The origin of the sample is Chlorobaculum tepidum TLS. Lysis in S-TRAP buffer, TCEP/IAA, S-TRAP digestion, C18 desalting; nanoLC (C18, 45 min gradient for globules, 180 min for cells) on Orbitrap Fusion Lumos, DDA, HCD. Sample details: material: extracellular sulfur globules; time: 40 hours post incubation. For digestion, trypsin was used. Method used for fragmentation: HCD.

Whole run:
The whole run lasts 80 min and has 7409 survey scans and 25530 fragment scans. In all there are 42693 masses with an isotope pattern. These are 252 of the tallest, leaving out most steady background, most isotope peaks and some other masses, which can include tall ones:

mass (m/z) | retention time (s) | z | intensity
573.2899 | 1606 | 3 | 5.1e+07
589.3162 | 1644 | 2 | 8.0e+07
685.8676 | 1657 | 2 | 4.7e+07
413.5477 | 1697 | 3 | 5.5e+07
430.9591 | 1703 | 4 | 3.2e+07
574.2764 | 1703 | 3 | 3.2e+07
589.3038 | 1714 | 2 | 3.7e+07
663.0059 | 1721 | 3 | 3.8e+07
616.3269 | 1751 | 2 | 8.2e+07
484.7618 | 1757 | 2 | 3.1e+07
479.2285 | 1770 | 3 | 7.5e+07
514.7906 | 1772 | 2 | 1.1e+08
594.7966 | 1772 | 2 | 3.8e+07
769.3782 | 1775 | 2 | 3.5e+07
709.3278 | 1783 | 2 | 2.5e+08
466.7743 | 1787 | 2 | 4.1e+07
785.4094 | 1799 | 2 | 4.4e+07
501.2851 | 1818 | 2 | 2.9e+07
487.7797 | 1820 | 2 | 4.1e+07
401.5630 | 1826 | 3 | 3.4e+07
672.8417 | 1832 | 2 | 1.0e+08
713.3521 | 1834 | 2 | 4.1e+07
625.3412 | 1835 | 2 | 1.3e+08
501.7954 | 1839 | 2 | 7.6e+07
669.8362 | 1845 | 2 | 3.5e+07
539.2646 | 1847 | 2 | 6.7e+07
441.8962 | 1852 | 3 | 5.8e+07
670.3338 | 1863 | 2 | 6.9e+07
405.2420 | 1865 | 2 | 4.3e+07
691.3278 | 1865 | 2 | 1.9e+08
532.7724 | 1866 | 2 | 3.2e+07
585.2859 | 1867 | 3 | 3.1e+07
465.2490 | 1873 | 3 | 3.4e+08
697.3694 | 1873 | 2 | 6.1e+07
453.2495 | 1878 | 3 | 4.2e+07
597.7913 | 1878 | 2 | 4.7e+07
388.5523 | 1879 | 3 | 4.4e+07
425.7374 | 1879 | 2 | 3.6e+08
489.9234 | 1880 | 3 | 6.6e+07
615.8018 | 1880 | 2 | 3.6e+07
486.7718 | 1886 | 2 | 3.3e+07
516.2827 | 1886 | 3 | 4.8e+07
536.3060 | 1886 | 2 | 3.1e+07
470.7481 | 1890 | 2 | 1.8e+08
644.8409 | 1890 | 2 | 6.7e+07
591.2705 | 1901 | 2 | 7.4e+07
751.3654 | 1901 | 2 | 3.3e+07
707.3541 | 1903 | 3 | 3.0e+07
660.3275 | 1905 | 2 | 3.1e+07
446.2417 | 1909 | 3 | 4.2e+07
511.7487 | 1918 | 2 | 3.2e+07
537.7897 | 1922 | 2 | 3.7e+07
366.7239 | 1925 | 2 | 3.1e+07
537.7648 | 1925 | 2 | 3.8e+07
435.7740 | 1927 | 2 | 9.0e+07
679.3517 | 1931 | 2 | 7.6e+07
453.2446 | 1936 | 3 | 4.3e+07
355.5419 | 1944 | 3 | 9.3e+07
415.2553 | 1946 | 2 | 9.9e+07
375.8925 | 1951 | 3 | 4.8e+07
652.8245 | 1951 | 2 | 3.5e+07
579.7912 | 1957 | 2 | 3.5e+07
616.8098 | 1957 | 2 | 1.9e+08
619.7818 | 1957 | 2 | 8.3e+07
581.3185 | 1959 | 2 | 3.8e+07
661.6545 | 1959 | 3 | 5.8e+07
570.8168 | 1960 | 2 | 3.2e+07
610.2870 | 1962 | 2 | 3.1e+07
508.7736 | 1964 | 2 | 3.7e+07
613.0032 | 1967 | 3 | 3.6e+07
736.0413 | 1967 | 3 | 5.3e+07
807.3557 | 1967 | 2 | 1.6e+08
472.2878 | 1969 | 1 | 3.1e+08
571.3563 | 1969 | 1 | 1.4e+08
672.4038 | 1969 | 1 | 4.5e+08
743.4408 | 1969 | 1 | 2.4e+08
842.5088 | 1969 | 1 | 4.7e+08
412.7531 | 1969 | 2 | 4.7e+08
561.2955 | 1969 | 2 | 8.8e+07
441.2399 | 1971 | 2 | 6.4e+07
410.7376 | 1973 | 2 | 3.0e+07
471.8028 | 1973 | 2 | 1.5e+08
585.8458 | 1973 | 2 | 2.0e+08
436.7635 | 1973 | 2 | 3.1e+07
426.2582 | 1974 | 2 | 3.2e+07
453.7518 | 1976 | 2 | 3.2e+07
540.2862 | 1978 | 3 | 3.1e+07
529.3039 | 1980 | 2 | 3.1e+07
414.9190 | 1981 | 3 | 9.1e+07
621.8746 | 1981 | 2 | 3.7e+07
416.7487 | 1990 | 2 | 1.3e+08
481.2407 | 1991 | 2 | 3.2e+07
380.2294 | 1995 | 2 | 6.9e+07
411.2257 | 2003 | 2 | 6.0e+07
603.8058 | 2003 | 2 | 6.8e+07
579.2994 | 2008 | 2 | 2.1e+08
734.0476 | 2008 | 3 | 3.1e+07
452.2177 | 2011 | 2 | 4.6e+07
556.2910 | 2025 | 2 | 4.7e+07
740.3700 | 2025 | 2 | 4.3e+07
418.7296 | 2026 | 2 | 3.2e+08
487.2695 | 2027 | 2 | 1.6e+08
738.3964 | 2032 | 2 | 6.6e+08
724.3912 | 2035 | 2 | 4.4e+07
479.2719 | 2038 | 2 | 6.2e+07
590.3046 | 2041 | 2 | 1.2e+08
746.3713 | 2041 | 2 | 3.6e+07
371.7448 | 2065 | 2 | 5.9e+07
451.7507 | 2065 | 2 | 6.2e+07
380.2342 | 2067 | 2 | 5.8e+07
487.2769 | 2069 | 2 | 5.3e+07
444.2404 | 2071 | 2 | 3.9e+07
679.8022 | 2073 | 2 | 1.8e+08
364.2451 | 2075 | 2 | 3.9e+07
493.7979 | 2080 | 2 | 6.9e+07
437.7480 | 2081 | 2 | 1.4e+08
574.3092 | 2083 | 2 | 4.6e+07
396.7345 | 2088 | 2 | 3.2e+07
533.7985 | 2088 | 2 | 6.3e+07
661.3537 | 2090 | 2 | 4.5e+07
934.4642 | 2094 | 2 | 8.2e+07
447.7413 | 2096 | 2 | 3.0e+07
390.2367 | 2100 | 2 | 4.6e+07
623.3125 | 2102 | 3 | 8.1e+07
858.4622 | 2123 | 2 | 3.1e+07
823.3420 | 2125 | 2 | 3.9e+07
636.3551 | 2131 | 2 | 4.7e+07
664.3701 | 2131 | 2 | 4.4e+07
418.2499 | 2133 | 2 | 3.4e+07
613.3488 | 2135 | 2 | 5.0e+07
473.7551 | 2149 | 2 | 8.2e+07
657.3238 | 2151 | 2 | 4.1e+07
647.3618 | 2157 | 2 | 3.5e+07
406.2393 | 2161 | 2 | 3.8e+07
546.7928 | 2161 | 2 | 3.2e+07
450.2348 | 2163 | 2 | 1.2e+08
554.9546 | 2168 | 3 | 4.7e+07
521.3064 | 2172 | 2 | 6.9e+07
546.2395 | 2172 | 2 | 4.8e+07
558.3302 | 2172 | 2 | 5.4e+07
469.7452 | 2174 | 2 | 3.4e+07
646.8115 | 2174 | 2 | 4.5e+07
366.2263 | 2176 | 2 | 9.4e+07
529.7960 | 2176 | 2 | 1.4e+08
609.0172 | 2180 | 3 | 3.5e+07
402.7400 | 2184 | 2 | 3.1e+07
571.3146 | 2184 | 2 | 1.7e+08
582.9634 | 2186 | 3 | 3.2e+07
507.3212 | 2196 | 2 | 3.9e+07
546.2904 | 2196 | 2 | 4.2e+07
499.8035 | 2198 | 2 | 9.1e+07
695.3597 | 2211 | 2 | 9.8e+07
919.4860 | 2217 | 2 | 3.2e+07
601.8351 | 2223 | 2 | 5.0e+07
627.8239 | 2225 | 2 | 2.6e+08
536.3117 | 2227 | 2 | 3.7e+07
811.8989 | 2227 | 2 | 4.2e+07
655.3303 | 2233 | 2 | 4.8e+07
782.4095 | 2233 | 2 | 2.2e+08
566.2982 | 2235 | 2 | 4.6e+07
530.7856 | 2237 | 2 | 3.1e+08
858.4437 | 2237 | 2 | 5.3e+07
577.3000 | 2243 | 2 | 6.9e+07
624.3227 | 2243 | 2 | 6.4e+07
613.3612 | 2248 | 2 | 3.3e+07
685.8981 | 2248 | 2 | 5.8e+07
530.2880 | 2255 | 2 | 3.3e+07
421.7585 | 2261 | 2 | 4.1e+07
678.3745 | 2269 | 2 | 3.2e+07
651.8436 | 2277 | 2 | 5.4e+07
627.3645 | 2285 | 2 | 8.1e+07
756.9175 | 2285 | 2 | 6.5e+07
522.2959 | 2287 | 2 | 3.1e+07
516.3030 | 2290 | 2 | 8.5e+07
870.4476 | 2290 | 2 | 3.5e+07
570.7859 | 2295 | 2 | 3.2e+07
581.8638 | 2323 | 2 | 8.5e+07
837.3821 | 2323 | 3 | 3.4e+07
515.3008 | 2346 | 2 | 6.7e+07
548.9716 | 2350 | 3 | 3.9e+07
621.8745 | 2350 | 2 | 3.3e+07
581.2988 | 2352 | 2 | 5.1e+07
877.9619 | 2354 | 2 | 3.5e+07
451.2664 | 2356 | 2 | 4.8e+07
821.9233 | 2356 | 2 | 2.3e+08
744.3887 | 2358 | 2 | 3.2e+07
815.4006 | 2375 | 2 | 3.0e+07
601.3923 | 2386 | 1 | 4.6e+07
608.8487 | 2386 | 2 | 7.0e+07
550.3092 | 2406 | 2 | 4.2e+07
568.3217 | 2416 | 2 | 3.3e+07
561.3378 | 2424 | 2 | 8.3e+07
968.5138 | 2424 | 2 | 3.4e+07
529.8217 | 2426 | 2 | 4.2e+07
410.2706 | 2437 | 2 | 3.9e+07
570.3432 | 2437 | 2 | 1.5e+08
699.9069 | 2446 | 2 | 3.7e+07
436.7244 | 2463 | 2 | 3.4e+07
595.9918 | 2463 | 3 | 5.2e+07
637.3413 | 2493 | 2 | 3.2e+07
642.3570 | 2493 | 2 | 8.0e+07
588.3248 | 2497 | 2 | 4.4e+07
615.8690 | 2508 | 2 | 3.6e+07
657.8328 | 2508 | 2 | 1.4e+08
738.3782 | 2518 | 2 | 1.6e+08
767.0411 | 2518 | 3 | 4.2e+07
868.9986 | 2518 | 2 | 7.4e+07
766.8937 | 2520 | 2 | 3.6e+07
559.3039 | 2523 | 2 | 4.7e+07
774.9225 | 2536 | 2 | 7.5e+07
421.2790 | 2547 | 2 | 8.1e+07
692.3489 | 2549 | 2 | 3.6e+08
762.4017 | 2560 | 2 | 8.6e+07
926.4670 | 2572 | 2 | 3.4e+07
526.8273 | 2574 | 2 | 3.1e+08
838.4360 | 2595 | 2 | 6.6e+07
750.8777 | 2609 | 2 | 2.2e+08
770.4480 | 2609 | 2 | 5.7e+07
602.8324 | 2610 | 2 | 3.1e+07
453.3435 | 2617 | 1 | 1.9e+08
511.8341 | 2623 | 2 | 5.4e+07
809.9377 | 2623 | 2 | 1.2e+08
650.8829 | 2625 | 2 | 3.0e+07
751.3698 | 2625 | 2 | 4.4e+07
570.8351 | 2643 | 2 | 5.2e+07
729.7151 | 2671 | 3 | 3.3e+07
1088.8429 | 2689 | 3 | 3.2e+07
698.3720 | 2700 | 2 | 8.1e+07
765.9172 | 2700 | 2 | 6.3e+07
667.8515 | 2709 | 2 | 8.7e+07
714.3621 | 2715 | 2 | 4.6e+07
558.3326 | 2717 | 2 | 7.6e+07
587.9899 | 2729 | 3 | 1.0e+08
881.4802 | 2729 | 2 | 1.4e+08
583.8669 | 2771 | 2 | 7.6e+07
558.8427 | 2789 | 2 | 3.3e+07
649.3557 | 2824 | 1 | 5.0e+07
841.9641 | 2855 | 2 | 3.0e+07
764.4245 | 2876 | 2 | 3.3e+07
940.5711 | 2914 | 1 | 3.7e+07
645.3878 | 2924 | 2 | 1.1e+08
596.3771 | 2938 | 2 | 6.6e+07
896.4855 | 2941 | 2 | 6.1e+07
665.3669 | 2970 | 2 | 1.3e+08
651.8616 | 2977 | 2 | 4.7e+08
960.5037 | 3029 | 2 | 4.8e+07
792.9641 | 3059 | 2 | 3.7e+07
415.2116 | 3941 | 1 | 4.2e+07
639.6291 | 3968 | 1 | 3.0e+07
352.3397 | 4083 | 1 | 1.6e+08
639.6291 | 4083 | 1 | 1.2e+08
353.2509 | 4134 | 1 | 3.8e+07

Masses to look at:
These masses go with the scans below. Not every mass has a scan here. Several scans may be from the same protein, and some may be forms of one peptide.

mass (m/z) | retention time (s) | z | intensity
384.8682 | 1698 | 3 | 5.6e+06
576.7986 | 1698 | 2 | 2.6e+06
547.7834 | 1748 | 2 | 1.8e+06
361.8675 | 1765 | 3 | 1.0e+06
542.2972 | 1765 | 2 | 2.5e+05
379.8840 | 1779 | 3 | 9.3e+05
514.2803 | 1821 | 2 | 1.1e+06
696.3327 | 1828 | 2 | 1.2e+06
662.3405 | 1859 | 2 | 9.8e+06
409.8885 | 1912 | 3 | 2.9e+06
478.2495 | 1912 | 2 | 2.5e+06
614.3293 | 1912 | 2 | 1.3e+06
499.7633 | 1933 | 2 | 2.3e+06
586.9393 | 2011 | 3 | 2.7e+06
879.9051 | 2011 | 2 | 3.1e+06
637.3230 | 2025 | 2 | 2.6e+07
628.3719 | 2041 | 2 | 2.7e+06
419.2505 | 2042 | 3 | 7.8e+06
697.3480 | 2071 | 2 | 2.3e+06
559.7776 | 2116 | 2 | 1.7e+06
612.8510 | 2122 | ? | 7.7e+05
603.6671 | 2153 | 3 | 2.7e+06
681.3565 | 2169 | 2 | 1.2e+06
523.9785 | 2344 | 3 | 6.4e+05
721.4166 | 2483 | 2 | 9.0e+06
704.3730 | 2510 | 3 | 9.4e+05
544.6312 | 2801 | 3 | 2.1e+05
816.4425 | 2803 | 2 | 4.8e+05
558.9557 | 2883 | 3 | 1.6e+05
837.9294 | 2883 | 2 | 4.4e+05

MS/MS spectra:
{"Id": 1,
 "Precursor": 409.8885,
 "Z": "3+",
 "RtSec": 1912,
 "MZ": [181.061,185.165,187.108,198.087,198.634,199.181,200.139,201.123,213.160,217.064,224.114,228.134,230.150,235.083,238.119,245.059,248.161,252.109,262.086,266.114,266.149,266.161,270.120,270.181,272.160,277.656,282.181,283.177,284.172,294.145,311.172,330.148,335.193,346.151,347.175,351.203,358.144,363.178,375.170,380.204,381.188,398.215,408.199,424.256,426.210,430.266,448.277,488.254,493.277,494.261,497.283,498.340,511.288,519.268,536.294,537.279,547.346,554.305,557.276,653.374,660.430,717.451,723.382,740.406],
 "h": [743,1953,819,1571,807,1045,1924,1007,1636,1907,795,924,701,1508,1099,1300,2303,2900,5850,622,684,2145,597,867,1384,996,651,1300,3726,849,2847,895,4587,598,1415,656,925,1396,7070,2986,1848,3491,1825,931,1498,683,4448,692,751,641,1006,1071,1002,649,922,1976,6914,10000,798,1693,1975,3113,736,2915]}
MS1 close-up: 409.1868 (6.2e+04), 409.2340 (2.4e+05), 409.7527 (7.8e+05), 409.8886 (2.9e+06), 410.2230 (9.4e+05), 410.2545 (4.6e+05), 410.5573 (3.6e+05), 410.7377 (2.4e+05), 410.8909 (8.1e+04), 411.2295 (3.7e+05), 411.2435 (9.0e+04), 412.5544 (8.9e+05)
Sequence: M[Oxidation]NIISVGVNHK (confidence 0.99)
Protein: Glutamyl-tRNA reductase (hemA, Q93ST4)
Interpreted peaks: b2-CH4SO+ (198.087); b2-NH3+ (245.059); b2+ (262.086); y2-H2O+ (266.161); y5++ (277.656); y2+ (284.172); b3-CH4SO+ (311.172); a3+ (347.175); b3-NH3+ (358.144); b3+ (375.170); y3-H2O+ (380.204); y3-NH3+ (381.188); y3+ (398.215); internal GVNH (408.199); b4-CH4SO+ (424.256); b4+ (488.254); y4+ (497.283); b5-CH4SO+ (511.288); y5-NH3+ (537.279); y5+ (554.305); b5-H2O+ (557.276); y6+ (653.374); y7-NH3+ (723.382); y7+ (740.406)
Likely also present: TGIVLSTK/2 at m/z 409.75, with y2+ (248.161); b3+ (272.160); y3+ (335.193); y4+ (448.277); y5+ (547.346); y6+ (660.430); y7+ (717.451)

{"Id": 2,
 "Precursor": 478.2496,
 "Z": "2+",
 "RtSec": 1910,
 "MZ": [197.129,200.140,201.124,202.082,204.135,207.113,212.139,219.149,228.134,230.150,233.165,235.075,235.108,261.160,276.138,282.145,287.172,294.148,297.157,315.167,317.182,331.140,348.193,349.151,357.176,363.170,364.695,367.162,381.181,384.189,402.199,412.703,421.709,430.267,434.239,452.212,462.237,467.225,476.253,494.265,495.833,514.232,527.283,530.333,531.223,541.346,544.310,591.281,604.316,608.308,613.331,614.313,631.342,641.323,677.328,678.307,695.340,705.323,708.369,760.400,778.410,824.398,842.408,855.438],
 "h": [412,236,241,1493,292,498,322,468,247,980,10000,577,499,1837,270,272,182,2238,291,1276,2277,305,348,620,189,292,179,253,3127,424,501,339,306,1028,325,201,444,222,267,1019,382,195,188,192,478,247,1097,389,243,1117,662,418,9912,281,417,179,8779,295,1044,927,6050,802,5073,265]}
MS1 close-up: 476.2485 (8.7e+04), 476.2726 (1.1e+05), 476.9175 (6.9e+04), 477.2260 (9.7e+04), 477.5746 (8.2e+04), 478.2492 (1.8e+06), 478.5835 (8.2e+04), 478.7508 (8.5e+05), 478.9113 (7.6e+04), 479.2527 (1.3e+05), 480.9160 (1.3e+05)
Sequence: IFSNLSM[Oxidation]K (confidence 0.99)
Protein: Glutamyl-tRNA reductase (hemA, Q93ST4)
Interpreted peaks: internal NL-CO (200.140); internal LS (201.124); internal SN (202.082); internal FS-CO (207.113); internal NL (228.134); y2-CH4SO+ (230.150); a2+ (233.165); internal SM[Oxidation] (235.075); internal FS (235.108); b2+ (261.160); y2-H2O+ (276.138); y2+ (294.148); internal SNL-H2O (297.157); internal SNL (315.167); y3-CH4SO+ (317.182); internal FSN-H2O (331.140); b3+ (348.193); internal FSN (349.151); y3-H2O+ (363.170); y3+ (381.181); internal SNLS (402.199); y7-H2O++ (412.703); y7++ (421.709); y4-CH4SO+ (430.267); a4+ (434.239); b4+ (462.237); y4-H2O+ (476.253); y4+ (494.265); y5-CH4SO+ (544.310); y5-NH3+ (591.281); y5+ (608.308); y6-CH4SO+ (631.342); y6-H2O+ (677.328); y6-NH3+ (678.307); y6+ (695.340); y7-CH4SO+ (778.410); y7-H2O+ (824.398); y7+ (842.408)

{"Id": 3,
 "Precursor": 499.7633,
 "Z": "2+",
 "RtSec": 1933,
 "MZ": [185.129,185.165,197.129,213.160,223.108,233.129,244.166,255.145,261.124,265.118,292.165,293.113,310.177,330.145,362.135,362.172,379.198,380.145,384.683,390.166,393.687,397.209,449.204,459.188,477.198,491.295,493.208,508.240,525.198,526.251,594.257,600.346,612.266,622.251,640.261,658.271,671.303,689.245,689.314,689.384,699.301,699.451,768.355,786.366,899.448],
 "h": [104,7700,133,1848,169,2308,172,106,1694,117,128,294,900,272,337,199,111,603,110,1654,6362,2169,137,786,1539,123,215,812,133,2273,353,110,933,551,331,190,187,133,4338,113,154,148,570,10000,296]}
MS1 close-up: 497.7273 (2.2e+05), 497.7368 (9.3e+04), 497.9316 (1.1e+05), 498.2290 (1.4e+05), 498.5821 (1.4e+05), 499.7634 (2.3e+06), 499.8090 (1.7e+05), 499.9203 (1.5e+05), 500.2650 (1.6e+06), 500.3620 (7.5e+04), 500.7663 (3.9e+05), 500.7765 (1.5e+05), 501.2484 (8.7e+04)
Sequence: VLPYESYK (confidence 0.99)
Protein: Glutamyl-tRNA reductase (hemA, Q93ST4)
Interpreted peaks: a2+ (185.165); b2+ (213.160); internal PY-CO (233.129); internal PY (261.124); internal YE-CO (265.118); y2-H2O+ (292.165); internal YE (293.113); y2+ (310.177); internal YES-H2O (362.135); y3-H2O+ (379.198); internal YES (380.145); y6-H2O++ (384.683); internal PYE (390.166); y6++ (393.687); y3+ (397.209); internal PYES (477.198); y4-H2O+ (508.240); y4+ (526.251); internal PYESY (640.261); y5-H2O+ (671.303); y5+ (689.314); y6-H2O+ (768.355); y6+ (786.366); y7+ (899.448)

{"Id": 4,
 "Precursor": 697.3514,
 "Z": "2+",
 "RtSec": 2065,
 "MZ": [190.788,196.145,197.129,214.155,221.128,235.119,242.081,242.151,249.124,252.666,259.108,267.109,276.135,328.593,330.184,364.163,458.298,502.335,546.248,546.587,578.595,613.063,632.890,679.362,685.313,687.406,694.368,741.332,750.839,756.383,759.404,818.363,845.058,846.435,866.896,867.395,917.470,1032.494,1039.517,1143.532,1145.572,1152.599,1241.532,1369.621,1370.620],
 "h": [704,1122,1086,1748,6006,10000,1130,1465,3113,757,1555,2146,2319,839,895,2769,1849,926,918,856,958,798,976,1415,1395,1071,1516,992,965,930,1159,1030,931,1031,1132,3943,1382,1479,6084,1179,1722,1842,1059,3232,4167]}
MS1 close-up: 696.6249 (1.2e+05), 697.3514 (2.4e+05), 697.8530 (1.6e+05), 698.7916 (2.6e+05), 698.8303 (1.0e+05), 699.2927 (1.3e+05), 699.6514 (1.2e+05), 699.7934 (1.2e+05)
Sequence: TFIDASGNVDVQK (confidence 0.90)
Protein: FusA/NodT family protein (CT0376, Q8KFF1)
Interpreted peaks: a2+ (221.128); b2+ (249.124); y7+ (759.404); y8+ (846.435); y9+ (917.470); y10+ (1032.494); y11+ (1145.572)

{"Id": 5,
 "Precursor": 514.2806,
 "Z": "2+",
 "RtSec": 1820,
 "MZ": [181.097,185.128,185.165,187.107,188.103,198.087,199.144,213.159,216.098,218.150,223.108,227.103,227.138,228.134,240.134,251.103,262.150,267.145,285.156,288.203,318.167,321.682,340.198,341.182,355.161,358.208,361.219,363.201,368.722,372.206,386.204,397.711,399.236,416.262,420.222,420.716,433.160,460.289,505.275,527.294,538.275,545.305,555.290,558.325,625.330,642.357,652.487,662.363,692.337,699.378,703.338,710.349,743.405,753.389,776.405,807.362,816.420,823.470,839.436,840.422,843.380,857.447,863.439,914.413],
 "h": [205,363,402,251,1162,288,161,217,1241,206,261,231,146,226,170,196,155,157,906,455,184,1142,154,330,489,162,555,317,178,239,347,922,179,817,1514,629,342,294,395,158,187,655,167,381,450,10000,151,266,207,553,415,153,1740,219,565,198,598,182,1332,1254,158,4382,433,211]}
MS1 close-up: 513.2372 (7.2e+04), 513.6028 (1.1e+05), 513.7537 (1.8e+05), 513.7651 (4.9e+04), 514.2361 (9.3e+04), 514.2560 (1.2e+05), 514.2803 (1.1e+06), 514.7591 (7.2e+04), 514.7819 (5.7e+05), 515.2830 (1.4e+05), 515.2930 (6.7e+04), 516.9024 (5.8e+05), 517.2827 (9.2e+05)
Sequence: GINTPEQLR (confidence 0.99)
Protein: UDP-N-acetylglucosamine pyrophosphorylase, putative (CT0251, Q8KFS1)
Interpreted peaks: internal NT-CO (188.103); internal NT-H2O (198.087); internal NT (216.098); internal PE (227.103); internal IN (228.134); b3-H2O+ (267.145); b3+ (285.156); y2+ (288.203); y5++ (321.682); internal PEQ (355.161); a4+ (358.208); y6-H2O++ (363.201); y6++ (372.206); b4+ (386.204); y3-NH3+ (399.236); y3+ (416.262); y7-H2O++ (420.222); y7-NH3++ (420.716); precursor-H2O++ (505.275); y4-H2O+ (527.294); y4+ (545.305); y5-NH3+ (625.330); y5+ (642.357); y6+ (743.405); y7-H2O+ (839.436); y7-NH3+ (840.422); y7+ (857.447)

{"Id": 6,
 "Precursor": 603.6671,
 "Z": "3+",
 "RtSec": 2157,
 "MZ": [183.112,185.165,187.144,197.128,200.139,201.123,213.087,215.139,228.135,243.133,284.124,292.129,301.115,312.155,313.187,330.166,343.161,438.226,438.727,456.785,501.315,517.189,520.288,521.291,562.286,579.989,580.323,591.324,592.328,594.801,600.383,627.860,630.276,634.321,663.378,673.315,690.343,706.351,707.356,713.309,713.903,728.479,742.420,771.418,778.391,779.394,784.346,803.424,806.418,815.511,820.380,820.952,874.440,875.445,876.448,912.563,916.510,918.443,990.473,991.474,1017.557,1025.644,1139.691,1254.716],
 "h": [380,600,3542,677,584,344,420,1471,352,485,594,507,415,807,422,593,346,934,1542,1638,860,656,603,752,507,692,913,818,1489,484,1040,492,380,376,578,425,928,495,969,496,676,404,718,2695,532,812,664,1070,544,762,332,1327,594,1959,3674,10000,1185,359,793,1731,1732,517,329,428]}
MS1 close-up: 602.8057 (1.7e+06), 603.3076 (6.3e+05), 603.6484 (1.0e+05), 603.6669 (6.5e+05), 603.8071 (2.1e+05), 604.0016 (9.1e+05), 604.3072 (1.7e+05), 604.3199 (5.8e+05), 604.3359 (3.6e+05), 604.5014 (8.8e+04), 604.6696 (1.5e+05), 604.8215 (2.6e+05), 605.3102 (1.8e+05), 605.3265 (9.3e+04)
Sequence: APVDTADNIPSKVNLVR (confidence 0.99)
Protein: Glutamyl-tRNA reductase (hemA, Q93ST4)
Interpreted peaks: internal ADN (301.115); internal PVD (312.155); internal PSK (313.187); internal DNI (343.161); y8++ (456.785); y4+ (501.315); y16+++ (579.989); y16+++ isotope (580.323); y5+ (600.383); y11++ (627.860); y12++ (663.378); y13++ (713.903); y6+ (728.479); y14++ (771.418); b8+ (784.346); y7+ (815.511); y15++ (820.952); y8+ (912.563); y9+ (1025.644); y10+ (1139.691); y11+ (1254.716)
Likely also present: TLDPADAPTFR/2 at m/z 602.30, with b2+ (215.139); b3+ (330.166); y4+ (520.288); y5+ (591.324); y6+ (706.351); y8+ (874.440)

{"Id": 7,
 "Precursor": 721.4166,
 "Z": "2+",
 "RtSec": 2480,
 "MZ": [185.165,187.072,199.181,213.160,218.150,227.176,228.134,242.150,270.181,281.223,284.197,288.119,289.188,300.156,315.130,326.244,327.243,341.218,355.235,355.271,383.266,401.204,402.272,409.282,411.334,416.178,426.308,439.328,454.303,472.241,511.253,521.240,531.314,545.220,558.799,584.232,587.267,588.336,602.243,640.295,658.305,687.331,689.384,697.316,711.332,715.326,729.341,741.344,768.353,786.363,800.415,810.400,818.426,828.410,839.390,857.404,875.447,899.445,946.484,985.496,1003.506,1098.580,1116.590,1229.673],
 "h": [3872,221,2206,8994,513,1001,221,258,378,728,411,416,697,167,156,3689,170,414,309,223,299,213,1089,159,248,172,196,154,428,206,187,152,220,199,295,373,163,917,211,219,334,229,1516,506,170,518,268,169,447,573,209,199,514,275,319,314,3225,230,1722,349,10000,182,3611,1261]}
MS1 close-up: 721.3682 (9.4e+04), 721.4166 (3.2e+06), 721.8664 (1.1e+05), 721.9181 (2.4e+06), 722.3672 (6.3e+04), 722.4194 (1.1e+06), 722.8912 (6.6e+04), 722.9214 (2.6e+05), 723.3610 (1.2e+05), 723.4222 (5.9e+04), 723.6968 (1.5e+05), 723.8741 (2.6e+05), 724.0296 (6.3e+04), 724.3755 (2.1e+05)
Sequence: VLLIGAGETGELAAK (confidence 0.99)
Protein: Glutamyl-tRNA reductase (hemA, Q93ST4)
Interpreted peaks: a2+ (185.165); internal GE (187.072); internal LL-CO (199.181); b2+ (213.160); y2+ (218.150); internal LL (227.176); internal IGA (242.150); internal LIG (284.197); internal GET (288.119); y3+ (289.188); internal GEL (300.156); internal GAGE (315.130); b3+ (326.244); internal LIGA (355.235); y8-NH3++ (401.204); y4+ (402.272); a4+ (411.334); b4+ (439.328); y5+ (531.314); y12++ (558.799); y6+ (588.336); y7+ (689.384); y8-H2O+ (800.415); y8+ (818.426); y9+ (875.447); y10+ (946.484); y11-H2O+ (985.496); y11+ (1003.506); y12-H2O+ (1098.580); y12+ (1116.590); y13+ (1229.673)

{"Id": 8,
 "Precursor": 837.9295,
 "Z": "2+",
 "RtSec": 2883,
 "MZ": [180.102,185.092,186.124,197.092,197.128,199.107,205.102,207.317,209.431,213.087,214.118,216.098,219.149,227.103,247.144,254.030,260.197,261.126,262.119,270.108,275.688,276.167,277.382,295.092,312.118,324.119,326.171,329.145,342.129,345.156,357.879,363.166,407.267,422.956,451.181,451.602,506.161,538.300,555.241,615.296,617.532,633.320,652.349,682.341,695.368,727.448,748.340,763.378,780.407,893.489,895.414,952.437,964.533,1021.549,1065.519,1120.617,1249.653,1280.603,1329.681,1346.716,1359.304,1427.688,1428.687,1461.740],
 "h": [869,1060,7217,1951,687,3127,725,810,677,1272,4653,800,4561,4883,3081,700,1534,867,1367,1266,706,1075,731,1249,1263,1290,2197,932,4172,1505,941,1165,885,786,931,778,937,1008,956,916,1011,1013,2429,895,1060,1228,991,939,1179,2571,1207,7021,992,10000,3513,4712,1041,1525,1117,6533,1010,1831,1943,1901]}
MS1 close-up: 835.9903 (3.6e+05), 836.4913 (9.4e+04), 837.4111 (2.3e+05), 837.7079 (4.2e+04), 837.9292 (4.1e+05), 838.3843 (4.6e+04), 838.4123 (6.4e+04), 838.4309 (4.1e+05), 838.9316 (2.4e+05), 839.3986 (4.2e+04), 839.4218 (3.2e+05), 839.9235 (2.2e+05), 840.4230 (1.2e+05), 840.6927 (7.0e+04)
Sequence: NVDPEVGALQNMFLK (confidence 0.99)
Protein: Glutamyl-tRNA reductase (hemA, Q93ST4)
Interpreted peaks: internal DP-CO (185.092); a2+ (186.124); b2-NH3+ (197.092); internal PE-CO (199.107); internal DP (213.087); b2+ (214.118); internal PE (227.103); y2+ (260.197); b3-NH3+ (312.118); internal DPE-H2O (324.119); internal PEV (326.171); b3+ (329.145); internal DPE (342.129); y3+ (407.267); y4+ (538.300); b5+ (555.241); y5+ (652.349); y6-NH3+ (763.378); y6+ (780.407); y7+ (893.489); y8+ (964.533); y9+ (1021.549); y10+ (1120.617); y11+ (1249.653); y12-NH3+ (1329.681); y12+ (1346.716); y13+ (1461.740)
Likely also present: FVFNTLGFDEVETR/2 at m/z 837.41, with b2+ (247.144); y2+ (276.167); y5+ (633.320); y7+ (895.414); y8+ (952.437); y9+ (1065.519); y11+ (1280.603); y12+ (1427.688)

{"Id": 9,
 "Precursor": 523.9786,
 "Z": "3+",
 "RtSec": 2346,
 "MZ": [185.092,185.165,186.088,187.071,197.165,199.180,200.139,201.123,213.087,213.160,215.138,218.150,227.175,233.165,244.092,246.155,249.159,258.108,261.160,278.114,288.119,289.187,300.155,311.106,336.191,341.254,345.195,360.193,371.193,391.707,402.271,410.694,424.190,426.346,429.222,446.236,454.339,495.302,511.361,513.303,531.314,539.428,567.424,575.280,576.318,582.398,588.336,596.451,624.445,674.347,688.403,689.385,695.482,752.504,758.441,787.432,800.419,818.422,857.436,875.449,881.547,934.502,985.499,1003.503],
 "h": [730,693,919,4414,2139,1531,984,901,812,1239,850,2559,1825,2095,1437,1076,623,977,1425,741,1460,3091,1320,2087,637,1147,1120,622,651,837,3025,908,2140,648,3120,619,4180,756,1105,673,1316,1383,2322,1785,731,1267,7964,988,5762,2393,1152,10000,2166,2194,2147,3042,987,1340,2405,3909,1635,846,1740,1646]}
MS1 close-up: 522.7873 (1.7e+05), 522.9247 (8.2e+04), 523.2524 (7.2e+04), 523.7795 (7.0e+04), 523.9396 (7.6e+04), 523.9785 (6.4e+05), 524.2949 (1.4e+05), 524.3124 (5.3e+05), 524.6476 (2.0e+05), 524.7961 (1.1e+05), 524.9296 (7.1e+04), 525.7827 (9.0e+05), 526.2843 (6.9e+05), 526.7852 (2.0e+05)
Compared with scan 7, this peptide measures about 128.10 Da heavier. The peaks in common include scan 7's y3+, y4+, y5+, y6+, y7+, y8+, y9+ and y11+. Moved by the same mass: scan 7's b2+ to 341.254 (b3+ here), b3+ to 454.339 (b4+ here), b4+ to 567.424 (b5+ here).
Sequence: KVLLIGAGETGELAAK (confidence 0.99)
Protein: Glutamyl-tRNA reductase (hemA, Q93ST4)
Interpreted peaks: internal VL-CO (185.165); internal GAG (186.088); internal GE (187.071); internal LL-CO (199.180); y2-H2O+ (200.139); y2-NH3+ (201.123); internal VL (213.160); y2+ (218.150); internal LL (227.175); internal AGE (258.108); internal GET (288.119); y3+ (289.187); internal GEL (300.155); y7-H2O++ (336.191); b3+ (341.254); y7++ (345.195); internal GELA (371.193); y4+ (402.271); a4+ (426.346); y9-H2O++ (429.222); b4+ (454.339); y5-H2O+ (513.303); y5+ (531.314); a5+ (539.428); b5+ (567.424); b12-NH3++ (576.318); y6+ (588.336); a6+ (596.451); b6+ (624.445); y7+ (689.385); b7+ (695.482); b8+ (752.504); y8-H2O+ (800.419); y8+ (818.422); y9-H2O+ (857.436); y9+ (875.449); b9+ (881.547); y11-H2O+ (985.499); y11+ (1003.503)
Likely also present: IFIVEAAER/2 at m/z 524.30, with b2+ (261.160); y4+ (446.236); y5+ (575.280); y6+ (674.347); y7+ (787.432); y8+ (934.502)

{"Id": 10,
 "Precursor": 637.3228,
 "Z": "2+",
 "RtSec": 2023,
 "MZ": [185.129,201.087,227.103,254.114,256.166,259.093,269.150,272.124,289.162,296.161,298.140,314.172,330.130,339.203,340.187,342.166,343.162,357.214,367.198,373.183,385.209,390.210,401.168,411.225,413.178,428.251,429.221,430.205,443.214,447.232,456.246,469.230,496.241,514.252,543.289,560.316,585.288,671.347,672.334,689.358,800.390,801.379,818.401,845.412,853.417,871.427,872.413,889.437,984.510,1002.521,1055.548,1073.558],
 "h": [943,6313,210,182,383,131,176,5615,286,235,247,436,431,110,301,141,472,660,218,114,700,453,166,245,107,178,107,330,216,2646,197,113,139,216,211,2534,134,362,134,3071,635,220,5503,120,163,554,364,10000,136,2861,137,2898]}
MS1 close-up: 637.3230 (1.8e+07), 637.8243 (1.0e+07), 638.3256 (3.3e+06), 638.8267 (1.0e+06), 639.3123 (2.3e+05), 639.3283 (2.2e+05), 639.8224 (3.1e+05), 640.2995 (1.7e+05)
Sequence: AEALAEELGTNR (confidence 0.99)
Protein: Glutamyl-tRNA reductase (hemA, Q93ST4)
Interpreted peaks: internal AL (185.129); b2+ (201.087); b3-H2O+ (254.114); internal ALA (256.166); internal EE (259.093); b3+ (272.124); y2+ (289.162); internal EAL-H2O (296.161); internal EAL (314.172); internal AEE (330.130); a4+ (357.214); b4-H2O+ (367.198); y3-NH3+ (373.183); b4+ (385.209); y3+ (390.210); a5+ (428.251); y4-H2O+ (429.221); y4-NH3+ (430.205); internal LAEE (443.214); y4+ (447.232); b5+ (456.246); y5-NH3+ (543.289); y5+ (560.316); b6+ (585.288); y6-H2O+ (671.347); y6-NH3+ (672.334); y6+ (689.358); y7-H2O+ (800.390); y7-NH3+ (801.379); y7+ (818.401); y8-H2O+ (871.427); y8-NH3+ (872.413); y8+ (889.437); y9-H2O+ (984.510); y9+ (1002.521); y10-H2O+ (1055.548); y10+ (1073.558)

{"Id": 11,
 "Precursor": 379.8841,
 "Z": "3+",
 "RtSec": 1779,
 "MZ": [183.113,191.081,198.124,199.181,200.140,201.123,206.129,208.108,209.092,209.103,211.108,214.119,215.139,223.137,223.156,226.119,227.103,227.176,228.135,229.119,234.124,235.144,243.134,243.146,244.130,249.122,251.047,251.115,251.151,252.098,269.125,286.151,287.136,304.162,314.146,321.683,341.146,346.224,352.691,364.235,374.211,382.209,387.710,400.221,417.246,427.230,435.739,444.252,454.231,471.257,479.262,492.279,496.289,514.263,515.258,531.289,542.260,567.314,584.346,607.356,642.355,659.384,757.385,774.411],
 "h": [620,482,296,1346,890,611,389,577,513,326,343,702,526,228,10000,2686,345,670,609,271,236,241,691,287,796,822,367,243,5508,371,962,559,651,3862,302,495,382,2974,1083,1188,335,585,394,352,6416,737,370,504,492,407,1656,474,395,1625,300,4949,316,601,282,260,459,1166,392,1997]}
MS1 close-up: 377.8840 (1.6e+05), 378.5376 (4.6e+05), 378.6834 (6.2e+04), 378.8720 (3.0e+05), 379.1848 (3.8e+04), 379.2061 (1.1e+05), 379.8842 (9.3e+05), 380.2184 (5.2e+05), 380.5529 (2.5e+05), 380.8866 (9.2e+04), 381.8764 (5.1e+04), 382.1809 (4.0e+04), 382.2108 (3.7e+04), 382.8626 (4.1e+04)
Sequence: HIIDKNLER (confidence 0.99)
Protein: Glutamyl-tRNA reductase (hemA, Q93ST4)
Interpreted peaks: internal II-CO (199.181); internal NL-CO (200.140); internal ID-CO (201.123); internal LE-CO (215.139); a2+ (223.156); internal II (227.176); internal NL (228.135); internal ID (229.119); internal LE (243.134); internal KN (243.146); internal DK (244.130); b2+ (251.151); y2-H2O+ (286.151); y2-NH3+ (287.136); y2+ (304.162); y5-NH3++ (321.683); b3-H2O+ (346.224); b6-NH3++ (352.691); b3+ (364.235); precursor-NH3+++ (374.211); y6++ (387.710); y3-NH3+ (400.221); y3+ (417.246); y7-NH3++ (435.739); y7++ (444.252); internal IDKN (471.257); b4+ (479.262); y8-NH3++ (492.279); y4-NH3+ (514.263); y4+ (531.289); b5+ (607.356); y5-NH3+ (642.355); y5+ (659.384); y6-NH3+ (757.385); y6+ (774.411)

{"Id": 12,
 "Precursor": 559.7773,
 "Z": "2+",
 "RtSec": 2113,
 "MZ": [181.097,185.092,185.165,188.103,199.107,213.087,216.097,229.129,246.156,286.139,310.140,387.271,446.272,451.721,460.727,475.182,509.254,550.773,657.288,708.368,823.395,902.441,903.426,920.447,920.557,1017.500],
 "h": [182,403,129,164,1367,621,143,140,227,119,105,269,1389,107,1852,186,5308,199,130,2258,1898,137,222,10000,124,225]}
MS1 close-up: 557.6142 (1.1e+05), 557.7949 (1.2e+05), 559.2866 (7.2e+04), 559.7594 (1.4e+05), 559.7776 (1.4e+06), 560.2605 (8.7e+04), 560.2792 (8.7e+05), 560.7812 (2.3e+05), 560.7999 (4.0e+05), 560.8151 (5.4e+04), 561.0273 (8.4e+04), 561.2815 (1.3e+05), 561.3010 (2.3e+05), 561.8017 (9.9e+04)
Sequence: TPPDFDSIAR (confidence 0.99)
Protein: FusA/NodT family protein (CT0376, Q8KFF1)
Interpreted peaks: b2-H2O+ (181.097); internal PD-CO (185.092); b2+ (199.107); internal PD (213.087); y2-NH3+ (229.129); y2+ (246.156); internal PPD (310.140); y4+ (446.272); y8-H2O++ (451.721); y8++ (460.727); internal PDFD (475.182); y9++ (509.254); precursor-H2O++ (550.773); y6+ (708.368); y7+ (823.395); y8-H2O+ (902.441); y8-NH3+ (903.426); y8+ (920.447); y9+ (1017.500)

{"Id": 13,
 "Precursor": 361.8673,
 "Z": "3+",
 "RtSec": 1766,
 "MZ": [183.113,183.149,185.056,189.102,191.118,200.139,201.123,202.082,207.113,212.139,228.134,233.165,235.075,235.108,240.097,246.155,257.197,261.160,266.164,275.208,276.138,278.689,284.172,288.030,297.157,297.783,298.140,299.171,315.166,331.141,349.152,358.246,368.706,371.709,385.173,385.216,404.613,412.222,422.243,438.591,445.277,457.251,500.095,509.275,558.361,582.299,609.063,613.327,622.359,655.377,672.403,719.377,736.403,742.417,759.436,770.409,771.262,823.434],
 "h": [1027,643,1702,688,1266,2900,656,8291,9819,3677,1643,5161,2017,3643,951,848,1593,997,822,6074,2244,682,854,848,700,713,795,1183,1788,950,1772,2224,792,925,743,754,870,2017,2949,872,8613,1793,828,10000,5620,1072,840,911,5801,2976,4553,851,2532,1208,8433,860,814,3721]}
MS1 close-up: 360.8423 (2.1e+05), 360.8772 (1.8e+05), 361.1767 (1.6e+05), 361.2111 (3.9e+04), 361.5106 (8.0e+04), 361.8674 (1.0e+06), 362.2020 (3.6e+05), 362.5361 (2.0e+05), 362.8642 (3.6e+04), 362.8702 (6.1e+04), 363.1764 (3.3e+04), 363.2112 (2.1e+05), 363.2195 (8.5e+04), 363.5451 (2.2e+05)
Compared with scan 2, the neutral mass is about 128.10 Da heavier. The peaks in common include scan 2's b2+. Moved by the same mass: scan 2's y2+ to 422.243 (y3+ here), y3+ to 509.275 (y4+ here), y4+ to 622.359 (y5+ here), y5+ to 736.403 (y6+ here), y6+ to 823.434 (y7+ here).
Sequence: IFSNLSM[Oxidation]KK (confidence 0.99)
Protein: Glutamyl-tRNA reductase (hemA, Q93ST4)
Interpreted peaks: a2+ (233.165); y2-H2O+ (257.197); b2+ (261.160); y2+ (275.208); internal SNL-H2O (297.157); internal SNL (315.166); internal FSN-H2O (331.141); internal FSN (349.152); y3-CH4SO+ (358.246); y6++ (368.706); y7++ (412.222); y3+ (422.243); y4-CH4SO+ (445.277); y4+ (509.275); y5-CH4SO+ (558.361); y5+ (622.359); y6-CH4SO+ (672.403); y6-NH3+ (719.377); y6+ (736.403); y7-CH4SO+ (759.436); y7+ (823.434)

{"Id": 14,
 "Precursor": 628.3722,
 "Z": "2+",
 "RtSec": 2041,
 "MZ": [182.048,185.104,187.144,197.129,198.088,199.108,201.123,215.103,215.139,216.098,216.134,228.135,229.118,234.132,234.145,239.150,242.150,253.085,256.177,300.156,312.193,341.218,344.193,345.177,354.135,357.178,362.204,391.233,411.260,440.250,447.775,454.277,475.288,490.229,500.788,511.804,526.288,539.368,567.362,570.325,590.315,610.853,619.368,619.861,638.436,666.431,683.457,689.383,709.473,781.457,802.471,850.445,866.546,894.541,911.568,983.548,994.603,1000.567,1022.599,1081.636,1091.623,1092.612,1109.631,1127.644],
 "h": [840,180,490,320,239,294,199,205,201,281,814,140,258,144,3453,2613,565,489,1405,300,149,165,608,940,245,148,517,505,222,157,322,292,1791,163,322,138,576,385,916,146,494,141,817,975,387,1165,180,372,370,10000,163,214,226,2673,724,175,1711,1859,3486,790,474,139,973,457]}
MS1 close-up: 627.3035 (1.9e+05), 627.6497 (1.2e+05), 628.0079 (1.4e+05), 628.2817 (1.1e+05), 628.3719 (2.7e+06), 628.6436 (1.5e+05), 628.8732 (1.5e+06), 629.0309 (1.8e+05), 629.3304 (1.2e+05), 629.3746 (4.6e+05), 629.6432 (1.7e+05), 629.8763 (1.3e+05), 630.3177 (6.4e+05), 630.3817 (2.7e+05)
Sequence: VRPTIVDLQSK (confidence 0.99)
Protein: Glutamyl-tRNA reductase (hemA, Q93ST4)
Interpreted peaks: internal TI-CO (187.144); internal TI-H2O (197.129); internal QS-H2O (198.088); internal PT (199.108); internal DL-CO (201.123); internal VD (215.103); internal TI (215.139); internal QS (216.098); y2-H2O+ (216.134); internal DL (229.118); y2+ (234.145); b2-NH3+ (239.150); internal LQ (242.150); b2+ (256.177); internal PTI (312.193); y3-H2O+ (344.193); y3-NH3+ (345.177); internal DLQ (357.178); y3+ (362.204); b7++ (391.233); internal PTIV (411.260); b8++ (447.775); b4+ (454.277); y4+ (475.288); y9++ (500.788); b9++ (511.804); internal PTIVD (526.288); a5+ (539.368); b5+ (567.362); y10-NH3++ (570.325); y5+ (590.315); precursor-H2O++ (619.368); precursor-NH3++ (619.861); a6+ (638.436); b6+ (666.431); y6+ (689.383); b7+ (781.457); y7+ (802.471); a8+ (866.546); b8+ (894.541); y9-NH3+ (983.548); a9+ (994.603); y9+ (1000.567); b9+ (1022.599); a10+ (1081.636); b10-H2O+ (1091.623); b10-NH3+ (1092.612); b10+ (1109.631)

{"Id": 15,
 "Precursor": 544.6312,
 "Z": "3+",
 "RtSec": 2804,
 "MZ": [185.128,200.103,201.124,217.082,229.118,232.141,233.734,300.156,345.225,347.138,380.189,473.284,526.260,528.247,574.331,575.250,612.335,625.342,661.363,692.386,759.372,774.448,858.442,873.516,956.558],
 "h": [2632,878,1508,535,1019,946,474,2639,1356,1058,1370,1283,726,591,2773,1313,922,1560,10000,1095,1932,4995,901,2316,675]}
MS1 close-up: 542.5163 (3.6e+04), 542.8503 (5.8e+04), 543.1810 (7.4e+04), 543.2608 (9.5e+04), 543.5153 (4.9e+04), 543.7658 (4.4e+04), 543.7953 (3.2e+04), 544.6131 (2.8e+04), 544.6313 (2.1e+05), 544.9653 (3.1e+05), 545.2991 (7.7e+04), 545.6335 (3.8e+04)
Sequence: ALDLAQM[Oxidation]VLSTQLGR (confidence 0.99)
Protein: FusA/NodT family protein (CT0376, Q8KFF1)
Interpreted peaks: b2+ (185.128); internal AQ (200.103); internal LS (201.124); internal LD (229.118); y2+ (232.141); b3+ (300.156); y3+ (345.225); internal AQM[Oxidation] (347.138); y4+ (473.284); y5+ (574.331); b6+ (612.335); y6+ (661.363); b7+ (759.372); y7+ (774.448); b8+ (858.442); y8+ (873.516); y9-CH4SO+ (956.558)

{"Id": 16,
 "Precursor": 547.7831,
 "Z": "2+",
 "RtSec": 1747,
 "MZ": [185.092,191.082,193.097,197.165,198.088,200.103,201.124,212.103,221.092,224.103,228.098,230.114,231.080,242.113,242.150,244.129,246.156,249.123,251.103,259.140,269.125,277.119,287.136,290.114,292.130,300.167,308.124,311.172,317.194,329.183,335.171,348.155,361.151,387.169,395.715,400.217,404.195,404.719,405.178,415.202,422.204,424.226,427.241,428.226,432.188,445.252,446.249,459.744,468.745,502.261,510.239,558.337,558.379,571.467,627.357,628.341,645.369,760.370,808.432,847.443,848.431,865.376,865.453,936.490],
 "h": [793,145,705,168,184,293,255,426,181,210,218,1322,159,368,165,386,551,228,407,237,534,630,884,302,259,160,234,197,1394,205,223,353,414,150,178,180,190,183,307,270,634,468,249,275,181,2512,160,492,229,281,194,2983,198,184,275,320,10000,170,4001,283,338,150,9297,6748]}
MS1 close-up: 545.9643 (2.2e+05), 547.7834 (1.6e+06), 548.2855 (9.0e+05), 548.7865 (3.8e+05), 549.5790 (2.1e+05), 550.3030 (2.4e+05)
Sequence: SAAGYSLQAAR (confidence 0.99)
Protein: FusA/NodT family protein (CT0376, Q8KFF1)
Interpreted peaks: internal GY-CO (193.097); internal QA (200.103); internal SL (201.124); b3-H2O+ (212.103); internal GY (221.092); b3+ (230.114); internal LQ (242.150); y2+ (246.156); internal YS (251.103); a4+ (259.140); b4-H2O+ (269.125); b4+ (287.136); internal GYS-H2O (290.114); internal AGY (292.130); y3-NH3+ (300.167); internal GYS (308.124); internal SLQ-H2O (311.172); y3+ (317.194); internal SLQ (329.183); y7-H2O++ (395.715); internal SLQA (400.217); y7++ (404.719); y8-H2O++ (424.226); y4-H2O+ (427.241); y4-NH3+ (428.226); b5-H2O+ (432.188); y4+ (445.252); y9-H2O++ (459.744); y9++ (468.745); y5+ (558.337); y6-H2O+ (627.357); y6-NH3+ (628.341); y6+ (645.369); b8-H2O+ (760.370); y7+ (808.432); y8-H2O+ (847.443); y8-NH3+ (848.431); y8+ (865.453); y9+ (936.490)

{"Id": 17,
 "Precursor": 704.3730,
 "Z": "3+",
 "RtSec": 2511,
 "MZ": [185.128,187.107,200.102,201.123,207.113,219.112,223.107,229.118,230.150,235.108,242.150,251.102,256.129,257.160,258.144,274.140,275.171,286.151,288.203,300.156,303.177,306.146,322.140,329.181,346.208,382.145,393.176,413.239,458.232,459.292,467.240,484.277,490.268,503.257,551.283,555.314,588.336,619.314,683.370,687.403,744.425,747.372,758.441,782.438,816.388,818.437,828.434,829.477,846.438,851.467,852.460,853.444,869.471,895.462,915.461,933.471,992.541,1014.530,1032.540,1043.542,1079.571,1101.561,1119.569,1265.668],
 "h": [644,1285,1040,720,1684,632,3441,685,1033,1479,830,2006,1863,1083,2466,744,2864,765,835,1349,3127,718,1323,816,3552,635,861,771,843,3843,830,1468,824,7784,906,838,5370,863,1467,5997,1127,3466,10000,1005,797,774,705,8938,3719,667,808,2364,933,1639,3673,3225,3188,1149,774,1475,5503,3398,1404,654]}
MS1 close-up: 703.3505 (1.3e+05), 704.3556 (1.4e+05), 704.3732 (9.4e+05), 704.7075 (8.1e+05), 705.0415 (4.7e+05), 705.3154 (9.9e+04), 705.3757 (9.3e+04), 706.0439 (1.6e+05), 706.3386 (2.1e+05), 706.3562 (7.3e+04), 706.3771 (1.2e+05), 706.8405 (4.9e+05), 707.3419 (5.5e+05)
Sequence: TKLM[Oxidation]EGAVSVSYAAVELAQK (confidence 0.99)
Protein: Glutamyl-tRNA reductase (hemA, Q93ST4)
Interpreted peaks: internal LA (185.128); internal VS (187.107); internal AQ (200.102); internal VE-CO (201.123); internal YA-CO (207.113); internal SY-CO (223.107); internal VE (229.118); b2+ (230.150); internal YA (235.108); internal AAV (242.150); internal SY (251.102); internal SVS-H2O (256.129); y2-H2O+ (257.160); y2-NH3+ (258.144); internal SVS (274.140); y2+ (275.171); internal AVE (300.156); internal YAA (306.146); internal SYA (322.140); y3-NH3+ (329.181); y3+ (346.208); internal SYAA (393.176); internal AVEL (413.239); b9-H2O++ (458.232); y4+ (459.292); b9++ (467.240); b4+ (490.268); b11-H2O++ (551.283); b5-CH4SO+ (555.314); y5+ (588.336); b5+ (619.314); b7-CH4SO+ (683.370); y6+ (687.403); b7+ (747.372); y7+ (758.441); b8-CH4SO+ (782.438); b8-H2O+ (828.434); y8+ (829.477); b8+ (846.438); b9-CH4SO+ (869.471); b9-H2O+ (915.461); b9+ (933.471); y9+ (992.541); b10-H2O+ (1014.530); b10+ (1032.540); y10+ (1079.571); b11-H2O+ (1101.561); b11+ (1119.569); y12+ (1265.668)

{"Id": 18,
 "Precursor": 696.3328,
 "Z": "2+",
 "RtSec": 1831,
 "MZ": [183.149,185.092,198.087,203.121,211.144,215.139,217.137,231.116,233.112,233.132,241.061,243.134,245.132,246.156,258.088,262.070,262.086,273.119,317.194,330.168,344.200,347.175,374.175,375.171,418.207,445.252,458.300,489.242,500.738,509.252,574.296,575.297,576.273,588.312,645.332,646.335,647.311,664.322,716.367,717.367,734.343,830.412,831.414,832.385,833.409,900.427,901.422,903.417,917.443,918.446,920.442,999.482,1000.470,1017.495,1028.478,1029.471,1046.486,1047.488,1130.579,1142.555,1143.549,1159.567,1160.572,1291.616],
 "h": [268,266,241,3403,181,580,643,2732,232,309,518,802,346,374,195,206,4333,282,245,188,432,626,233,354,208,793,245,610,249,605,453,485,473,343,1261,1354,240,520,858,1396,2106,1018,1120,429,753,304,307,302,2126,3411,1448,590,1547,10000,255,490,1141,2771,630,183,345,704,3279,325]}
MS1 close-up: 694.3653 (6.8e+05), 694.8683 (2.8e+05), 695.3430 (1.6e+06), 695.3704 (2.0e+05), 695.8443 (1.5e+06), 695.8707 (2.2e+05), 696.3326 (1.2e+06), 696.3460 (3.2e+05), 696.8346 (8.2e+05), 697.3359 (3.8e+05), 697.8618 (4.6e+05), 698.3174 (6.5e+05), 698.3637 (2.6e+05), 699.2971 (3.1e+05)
Sequence: GGM[Oxidation]LPSVSASAGGER (confidence 0.99)
Protein: FusA/NodT family protein (CT0376, Q8KFF1)
Interpreted peaks: b3-CH4SO+ (198.087); b3+ (262.086); internal SAGG (273.119); a4+ (347.175); b4+ (375.171); y4+ (418.207); y5+ (489.242); y11-NH3++ (500.738); y11++ (509.252); y6+ (576.273); y7+ (647.311); y8+ (734.343); y9+ (833.409); b10+ (903.417); y10+ (920.442); y11-H2O+ (999.482); y11-NH3+ (1000.470); y11+ (1017.495); y12+ (1130.579)
Likely also present: VMLESNAAEQAAR/2 at m/z 695.34, with b2+ (231.116); y2+ (246.156); y3+ (317.194); b3+ (344.200); y4+ (445.252); y5+ (574.296); y6+ (645.332); y7+ (716.367); y8+ (830.412); y9+ (917.443); y10+ (1046.486); y11+ (1159.567)

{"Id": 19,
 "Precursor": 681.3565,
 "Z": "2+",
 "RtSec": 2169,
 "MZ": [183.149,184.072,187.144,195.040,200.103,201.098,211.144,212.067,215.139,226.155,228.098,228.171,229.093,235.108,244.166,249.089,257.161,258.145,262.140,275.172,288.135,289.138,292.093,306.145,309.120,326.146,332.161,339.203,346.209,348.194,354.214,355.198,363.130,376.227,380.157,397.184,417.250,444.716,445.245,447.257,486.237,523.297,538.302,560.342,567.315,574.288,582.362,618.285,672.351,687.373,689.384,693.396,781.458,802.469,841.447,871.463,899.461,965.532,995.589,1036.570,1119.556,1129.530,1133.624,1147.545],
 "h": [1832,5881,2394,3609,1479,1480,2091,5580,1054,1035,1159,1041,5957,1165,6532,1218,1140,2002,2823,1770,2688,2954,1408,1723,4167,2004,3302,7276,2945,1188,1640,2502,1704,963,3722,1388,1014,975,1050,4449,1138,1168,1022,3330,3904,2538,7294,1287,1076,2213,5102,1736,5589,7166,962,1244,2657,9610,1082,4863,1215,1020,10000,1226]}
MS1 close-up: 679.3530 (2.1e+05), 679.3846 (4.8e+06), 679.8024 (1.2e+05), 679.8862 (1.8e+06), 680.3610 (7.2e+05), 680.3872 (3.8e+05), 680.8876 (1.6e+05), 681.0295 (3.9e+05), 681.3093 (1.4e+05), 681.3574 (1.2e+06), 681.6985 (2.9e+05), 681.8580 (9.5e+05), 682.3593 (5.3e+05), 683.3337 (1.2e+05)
Sequence: NNPAYLELTAQK (confidence 0.99)
Protein: FusA/NodT family protein (CT0376, Q8KFF1)
Interpreted peaks: internal LT-CO (187.144); internal AQ (200.103); a2+ (201.098); b2-NH3+ (212.067); internal LT (215.139); b2+ (229.093); internal AY (235.108); y2-H2O+ (257.161); y2-NH3+ (258.145); y2+ (275.172); b3-NH3+ (309.120); b3+ (326.146); internal PAY (332.161); y3+ (346.209); internal AYL (348.194); b4-NH3+ (380.157); b4+ (397.184); internal PAYL (445.245); y4+ (447.257); y5+ (560.342); y10++ (567.315); internal PAYLE (574.288); precursor-H2O++ (672.351); internal PAYLEL (687.373); y6+ (689.384); y7+ (802.469); y8+ (965.532); y9+ (1036.570); y10+ (1133.624)
Likely also present: ASSESRPALM[Oxidation]TIAQPLQPK/3 at m/z 681.03, with y2+ (244.166); y5+ (582.362); b6+ (618.285); y7+ (781.458); b9+ (899.461); y9+ (995.589); b11+ (1147.545)

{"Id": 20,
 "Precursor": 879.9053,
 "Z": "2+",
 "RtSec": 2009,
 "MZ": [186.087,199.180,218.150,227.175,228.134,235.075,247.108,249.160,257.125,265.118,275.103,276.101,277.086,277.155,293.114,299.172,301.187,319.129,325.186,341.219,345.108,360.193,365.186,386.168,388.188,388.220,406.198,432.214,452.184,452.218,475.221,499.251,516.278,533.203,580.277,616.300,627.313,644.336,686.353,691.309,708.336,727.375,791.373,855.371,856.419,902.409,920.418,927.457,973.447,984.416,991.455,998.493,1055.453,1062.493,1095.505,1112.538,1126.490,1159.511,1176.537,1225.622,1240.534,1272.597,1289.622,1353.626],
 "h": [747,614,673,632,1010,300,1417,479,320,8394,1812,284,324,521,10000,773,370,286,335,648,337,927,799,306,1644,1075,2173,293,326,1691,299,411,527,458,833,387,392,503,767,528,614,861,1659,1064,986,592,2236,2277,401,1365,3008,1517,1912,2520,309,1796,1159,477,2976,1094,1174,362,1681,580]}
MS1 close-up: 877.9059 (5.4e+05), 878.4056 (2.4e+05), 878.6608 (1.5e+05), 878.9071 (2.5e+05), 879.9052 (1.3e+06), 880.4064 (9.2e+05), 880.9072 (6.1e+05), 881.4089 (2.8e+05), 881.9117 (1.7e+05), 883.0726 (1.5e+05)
Sequence: EYILNAAEM[Oxidation]QQSM[Oxidation]AK (confidence 0.99)
Protein: Glutamyl-tRNA reductase (hemA, Q93ST4)
Interpreted peaks: internal NA (186.087); internal IL-CO (199.180); y2+ (218.150); internal IL (227.175); internal LN (228.134); internal SM[Oxidation] (235.075); internal YI-CO (249.160); internal QQ (257.125); a2+ (265.118); b2-H2O+ (275.103); internal M[Oxidation]Q (276.101); internal EM[Oxidation] (277.086); internal YI (277.155); b2+ (293.114); internal LNA (299.172); y3-CH4SO+ (301.187); internal ILN (341.219); y3+ (365.186); internal NAAE (386.168); b3-H2O+ (388.188); y4-CH4SO+ (388.220); b3+ (406.198); y4+ (452.218); y5-CH4SO+ (516.278); internal EM[Oxidation]QQ (533.203); y5+ (580.277); b5-NH3+ (616.300); y6-CH4SO+ (644.336); b6-H2O+ (686.353); y6-NH3+ (691.309); y6+ (708.336); y7-CH4SO+ (791.373); y7+ (855.371); y8-CH4SO+ (920.418); y8+ (984.416); y9-CH4SO+ (991.455); y9+ (1055.453); y10-CH4SO+ (1062.493); y10+ (1126.490); y11-CH4SO+ (1176.537); y11+ (1240.534); y12-CH4SO+ (1289.622); y12+ (1353.626)

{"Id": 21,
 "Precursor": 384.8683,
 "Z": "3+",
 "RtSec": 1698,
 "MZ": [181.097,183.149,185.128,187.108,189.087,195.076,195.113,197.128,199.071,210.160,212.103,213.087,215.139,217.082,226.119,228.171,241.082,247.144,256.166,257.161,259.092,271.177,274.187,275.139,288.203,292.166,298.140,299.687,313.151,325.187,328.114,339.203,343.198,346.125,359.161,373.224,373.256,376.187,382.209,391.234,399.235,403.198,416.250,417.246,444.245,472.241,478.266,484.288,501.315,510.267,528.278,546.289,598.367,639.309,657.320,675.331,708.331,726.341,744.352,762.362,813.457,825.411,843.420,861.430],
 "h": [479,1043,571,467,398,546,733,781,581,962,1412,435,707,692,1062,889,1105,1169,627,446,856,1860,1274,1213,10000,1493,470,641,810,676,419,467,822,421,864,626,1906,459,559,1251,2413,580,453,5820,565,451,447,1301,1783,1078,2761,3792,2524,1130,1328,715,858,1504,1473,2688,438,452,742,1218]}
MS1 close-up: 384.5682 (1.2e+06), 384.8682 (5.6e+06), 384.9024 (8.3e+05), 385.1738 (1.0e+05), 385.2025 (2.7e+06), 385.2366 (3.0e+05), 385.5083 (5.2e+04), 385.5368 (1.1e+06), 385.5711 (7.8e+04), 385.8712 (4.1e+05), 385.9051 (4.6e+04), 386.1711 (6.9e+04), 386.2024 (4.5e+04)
Sequence: YKVSEEELR (confidence 0.99)
Protein: Glutamyl-tRNA reductase (hemA, Q93ST4)
Interpreted peaks: internal VS (187.108); internal SE-CO (189.087); internal SE-H2O (199.071); internal SE (217.082); internal KV (228.171); internal EE-H2O (241.082); internal EE (259.092); y2-NH3+ (271.177); b2-NH3+ (275.139); y2+ (288.203); b2+ (292.166); internal SEE-H2O (328.114); internal SEE (346.125); b3-H2O+ (373.224); b3+ (391.234); y3-H2O+ (399.235); y3+ (417.246); internal KVSE (444.245); b4+ (478.266); y4-H2O+ (528.278); y4+ (546.289); y5-H2O+ (657.320); y5+ (675.331); y6-H2O+ (744.352); y6+ (762.362); y7-H2O+ (843.420); y7+ (861.430)
Likely also present: LKPNTPQVVR/3 at m/z 384.57, with y2+ (274.187); y3+ (373.256); y4+ (501.315); y5+ (598.367); y7+ (813.457)

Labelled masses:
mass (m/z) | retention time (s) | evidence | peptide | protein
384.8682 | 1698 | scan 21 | YKVSEEELR | hemA
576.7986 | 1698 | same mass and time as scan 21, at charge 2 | YKVSEEELR | hemA
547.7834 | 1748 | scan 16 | SAAGYSLQAAR | FusA/NodT family protein (Q8KFF1)
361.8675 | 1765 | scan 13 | IFSNLSM[Oxidation]KK | hemA
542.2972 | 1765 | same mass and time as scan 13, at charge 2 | IFSNLSM[Oxidation]KK | hemA
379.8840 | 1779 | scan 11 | HIIDKNLER | hemA
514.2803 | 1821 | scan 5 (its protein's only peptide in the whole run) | GINTPEQLR | UDP-N-acetylglucosamine pyrophosphorylase, putative (Q8KFS1) (rests on one peptide)
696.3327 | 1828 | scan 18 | GGM[Oxidation]LPSVSASAGGER | FusA/NodT family protein (Q8KFF1)
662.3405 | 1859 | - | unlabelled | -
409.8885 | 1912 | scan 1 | M[Oxidation]NIISVGVNHK | hemA
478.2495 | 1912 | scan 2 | IFSNLSM[Oxidation]K | hemA
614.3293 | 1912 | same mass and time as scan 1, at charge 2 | M[Oxidation]NIISVGVNHK | hemA
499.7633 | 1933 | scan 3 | VLPYESYK | hemA
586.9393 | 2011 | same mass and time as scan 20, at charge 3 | EYILNAAEM[Oxidation]QQSM[Oxidation]AK | hemA
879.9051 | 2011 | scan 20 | EYILNAAEM[Oxidation]QQSM[Oxidation]AK | hemA
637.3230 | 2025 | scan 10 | AEALAEELGTNR | hemA
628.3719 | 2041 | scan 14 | VRPTIVDLQSK | hemA
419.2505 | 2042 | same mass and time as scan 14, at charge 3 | VRPTIVDLQSK | hemA
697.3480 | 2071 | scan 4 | TFIDASGNVDVQK | FusA/NodT family protein (Q8KFF1)
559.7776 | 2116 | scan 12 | TPPDFDSIAR | FusA/NodT family protein (Q8KFF1)
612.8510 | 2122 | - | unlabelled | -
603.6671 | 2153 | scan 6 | APVDTADNIPSKVNLVR | hemA
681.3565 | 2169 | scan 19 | NNPAYLELTAQK | FusA/NodT family protein (Q8KFF1)
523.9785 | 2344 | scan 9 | KVLLIGAGETGELAAK | hemA
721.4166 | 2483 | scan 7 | VLLIGAGETGELAAK | hemA
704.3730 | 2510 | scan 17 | TKLM[Oxidation]EGAVSVSYAAVELAQK | hemA
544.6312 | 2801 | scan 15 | ALDLAQM[Oxidation]VLSTQLGR | FusA/NodT family protein (Q8KFF1)
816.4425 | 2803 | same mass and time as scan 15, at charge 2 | ALDLAQM[Oxidation]VLSTQLGR | FusA/NodT family protein (Q8KFF1)
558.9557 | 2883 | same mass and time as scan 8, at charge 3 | NVDPEVGALQNMFLK | hemA
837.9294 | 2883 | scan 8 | NVDPEVGALQNMFLK | hemA

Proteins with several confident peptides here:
- Scans 1, 2, 3, 6, 7, 8, 9, 10, 11, 13, 14, 17, 20 and 21: 14 peptides of Glutamyl-tRNA reductase (hemA, Q93ST4). These scans cover residues 1-11, 156-199, 219-238, 255-269, 285-299, 306-314, 342-352, 366-374 and 397-413 of its 426 residues.
- Scans 4, 12, 15, 16, 18 and 19: 6 peptides of FusA/NodT family protein (CT0376, Q8KFF1). These scans cover residues 77-91, 213-227, 247-279 and 358-370 of its 436 residues.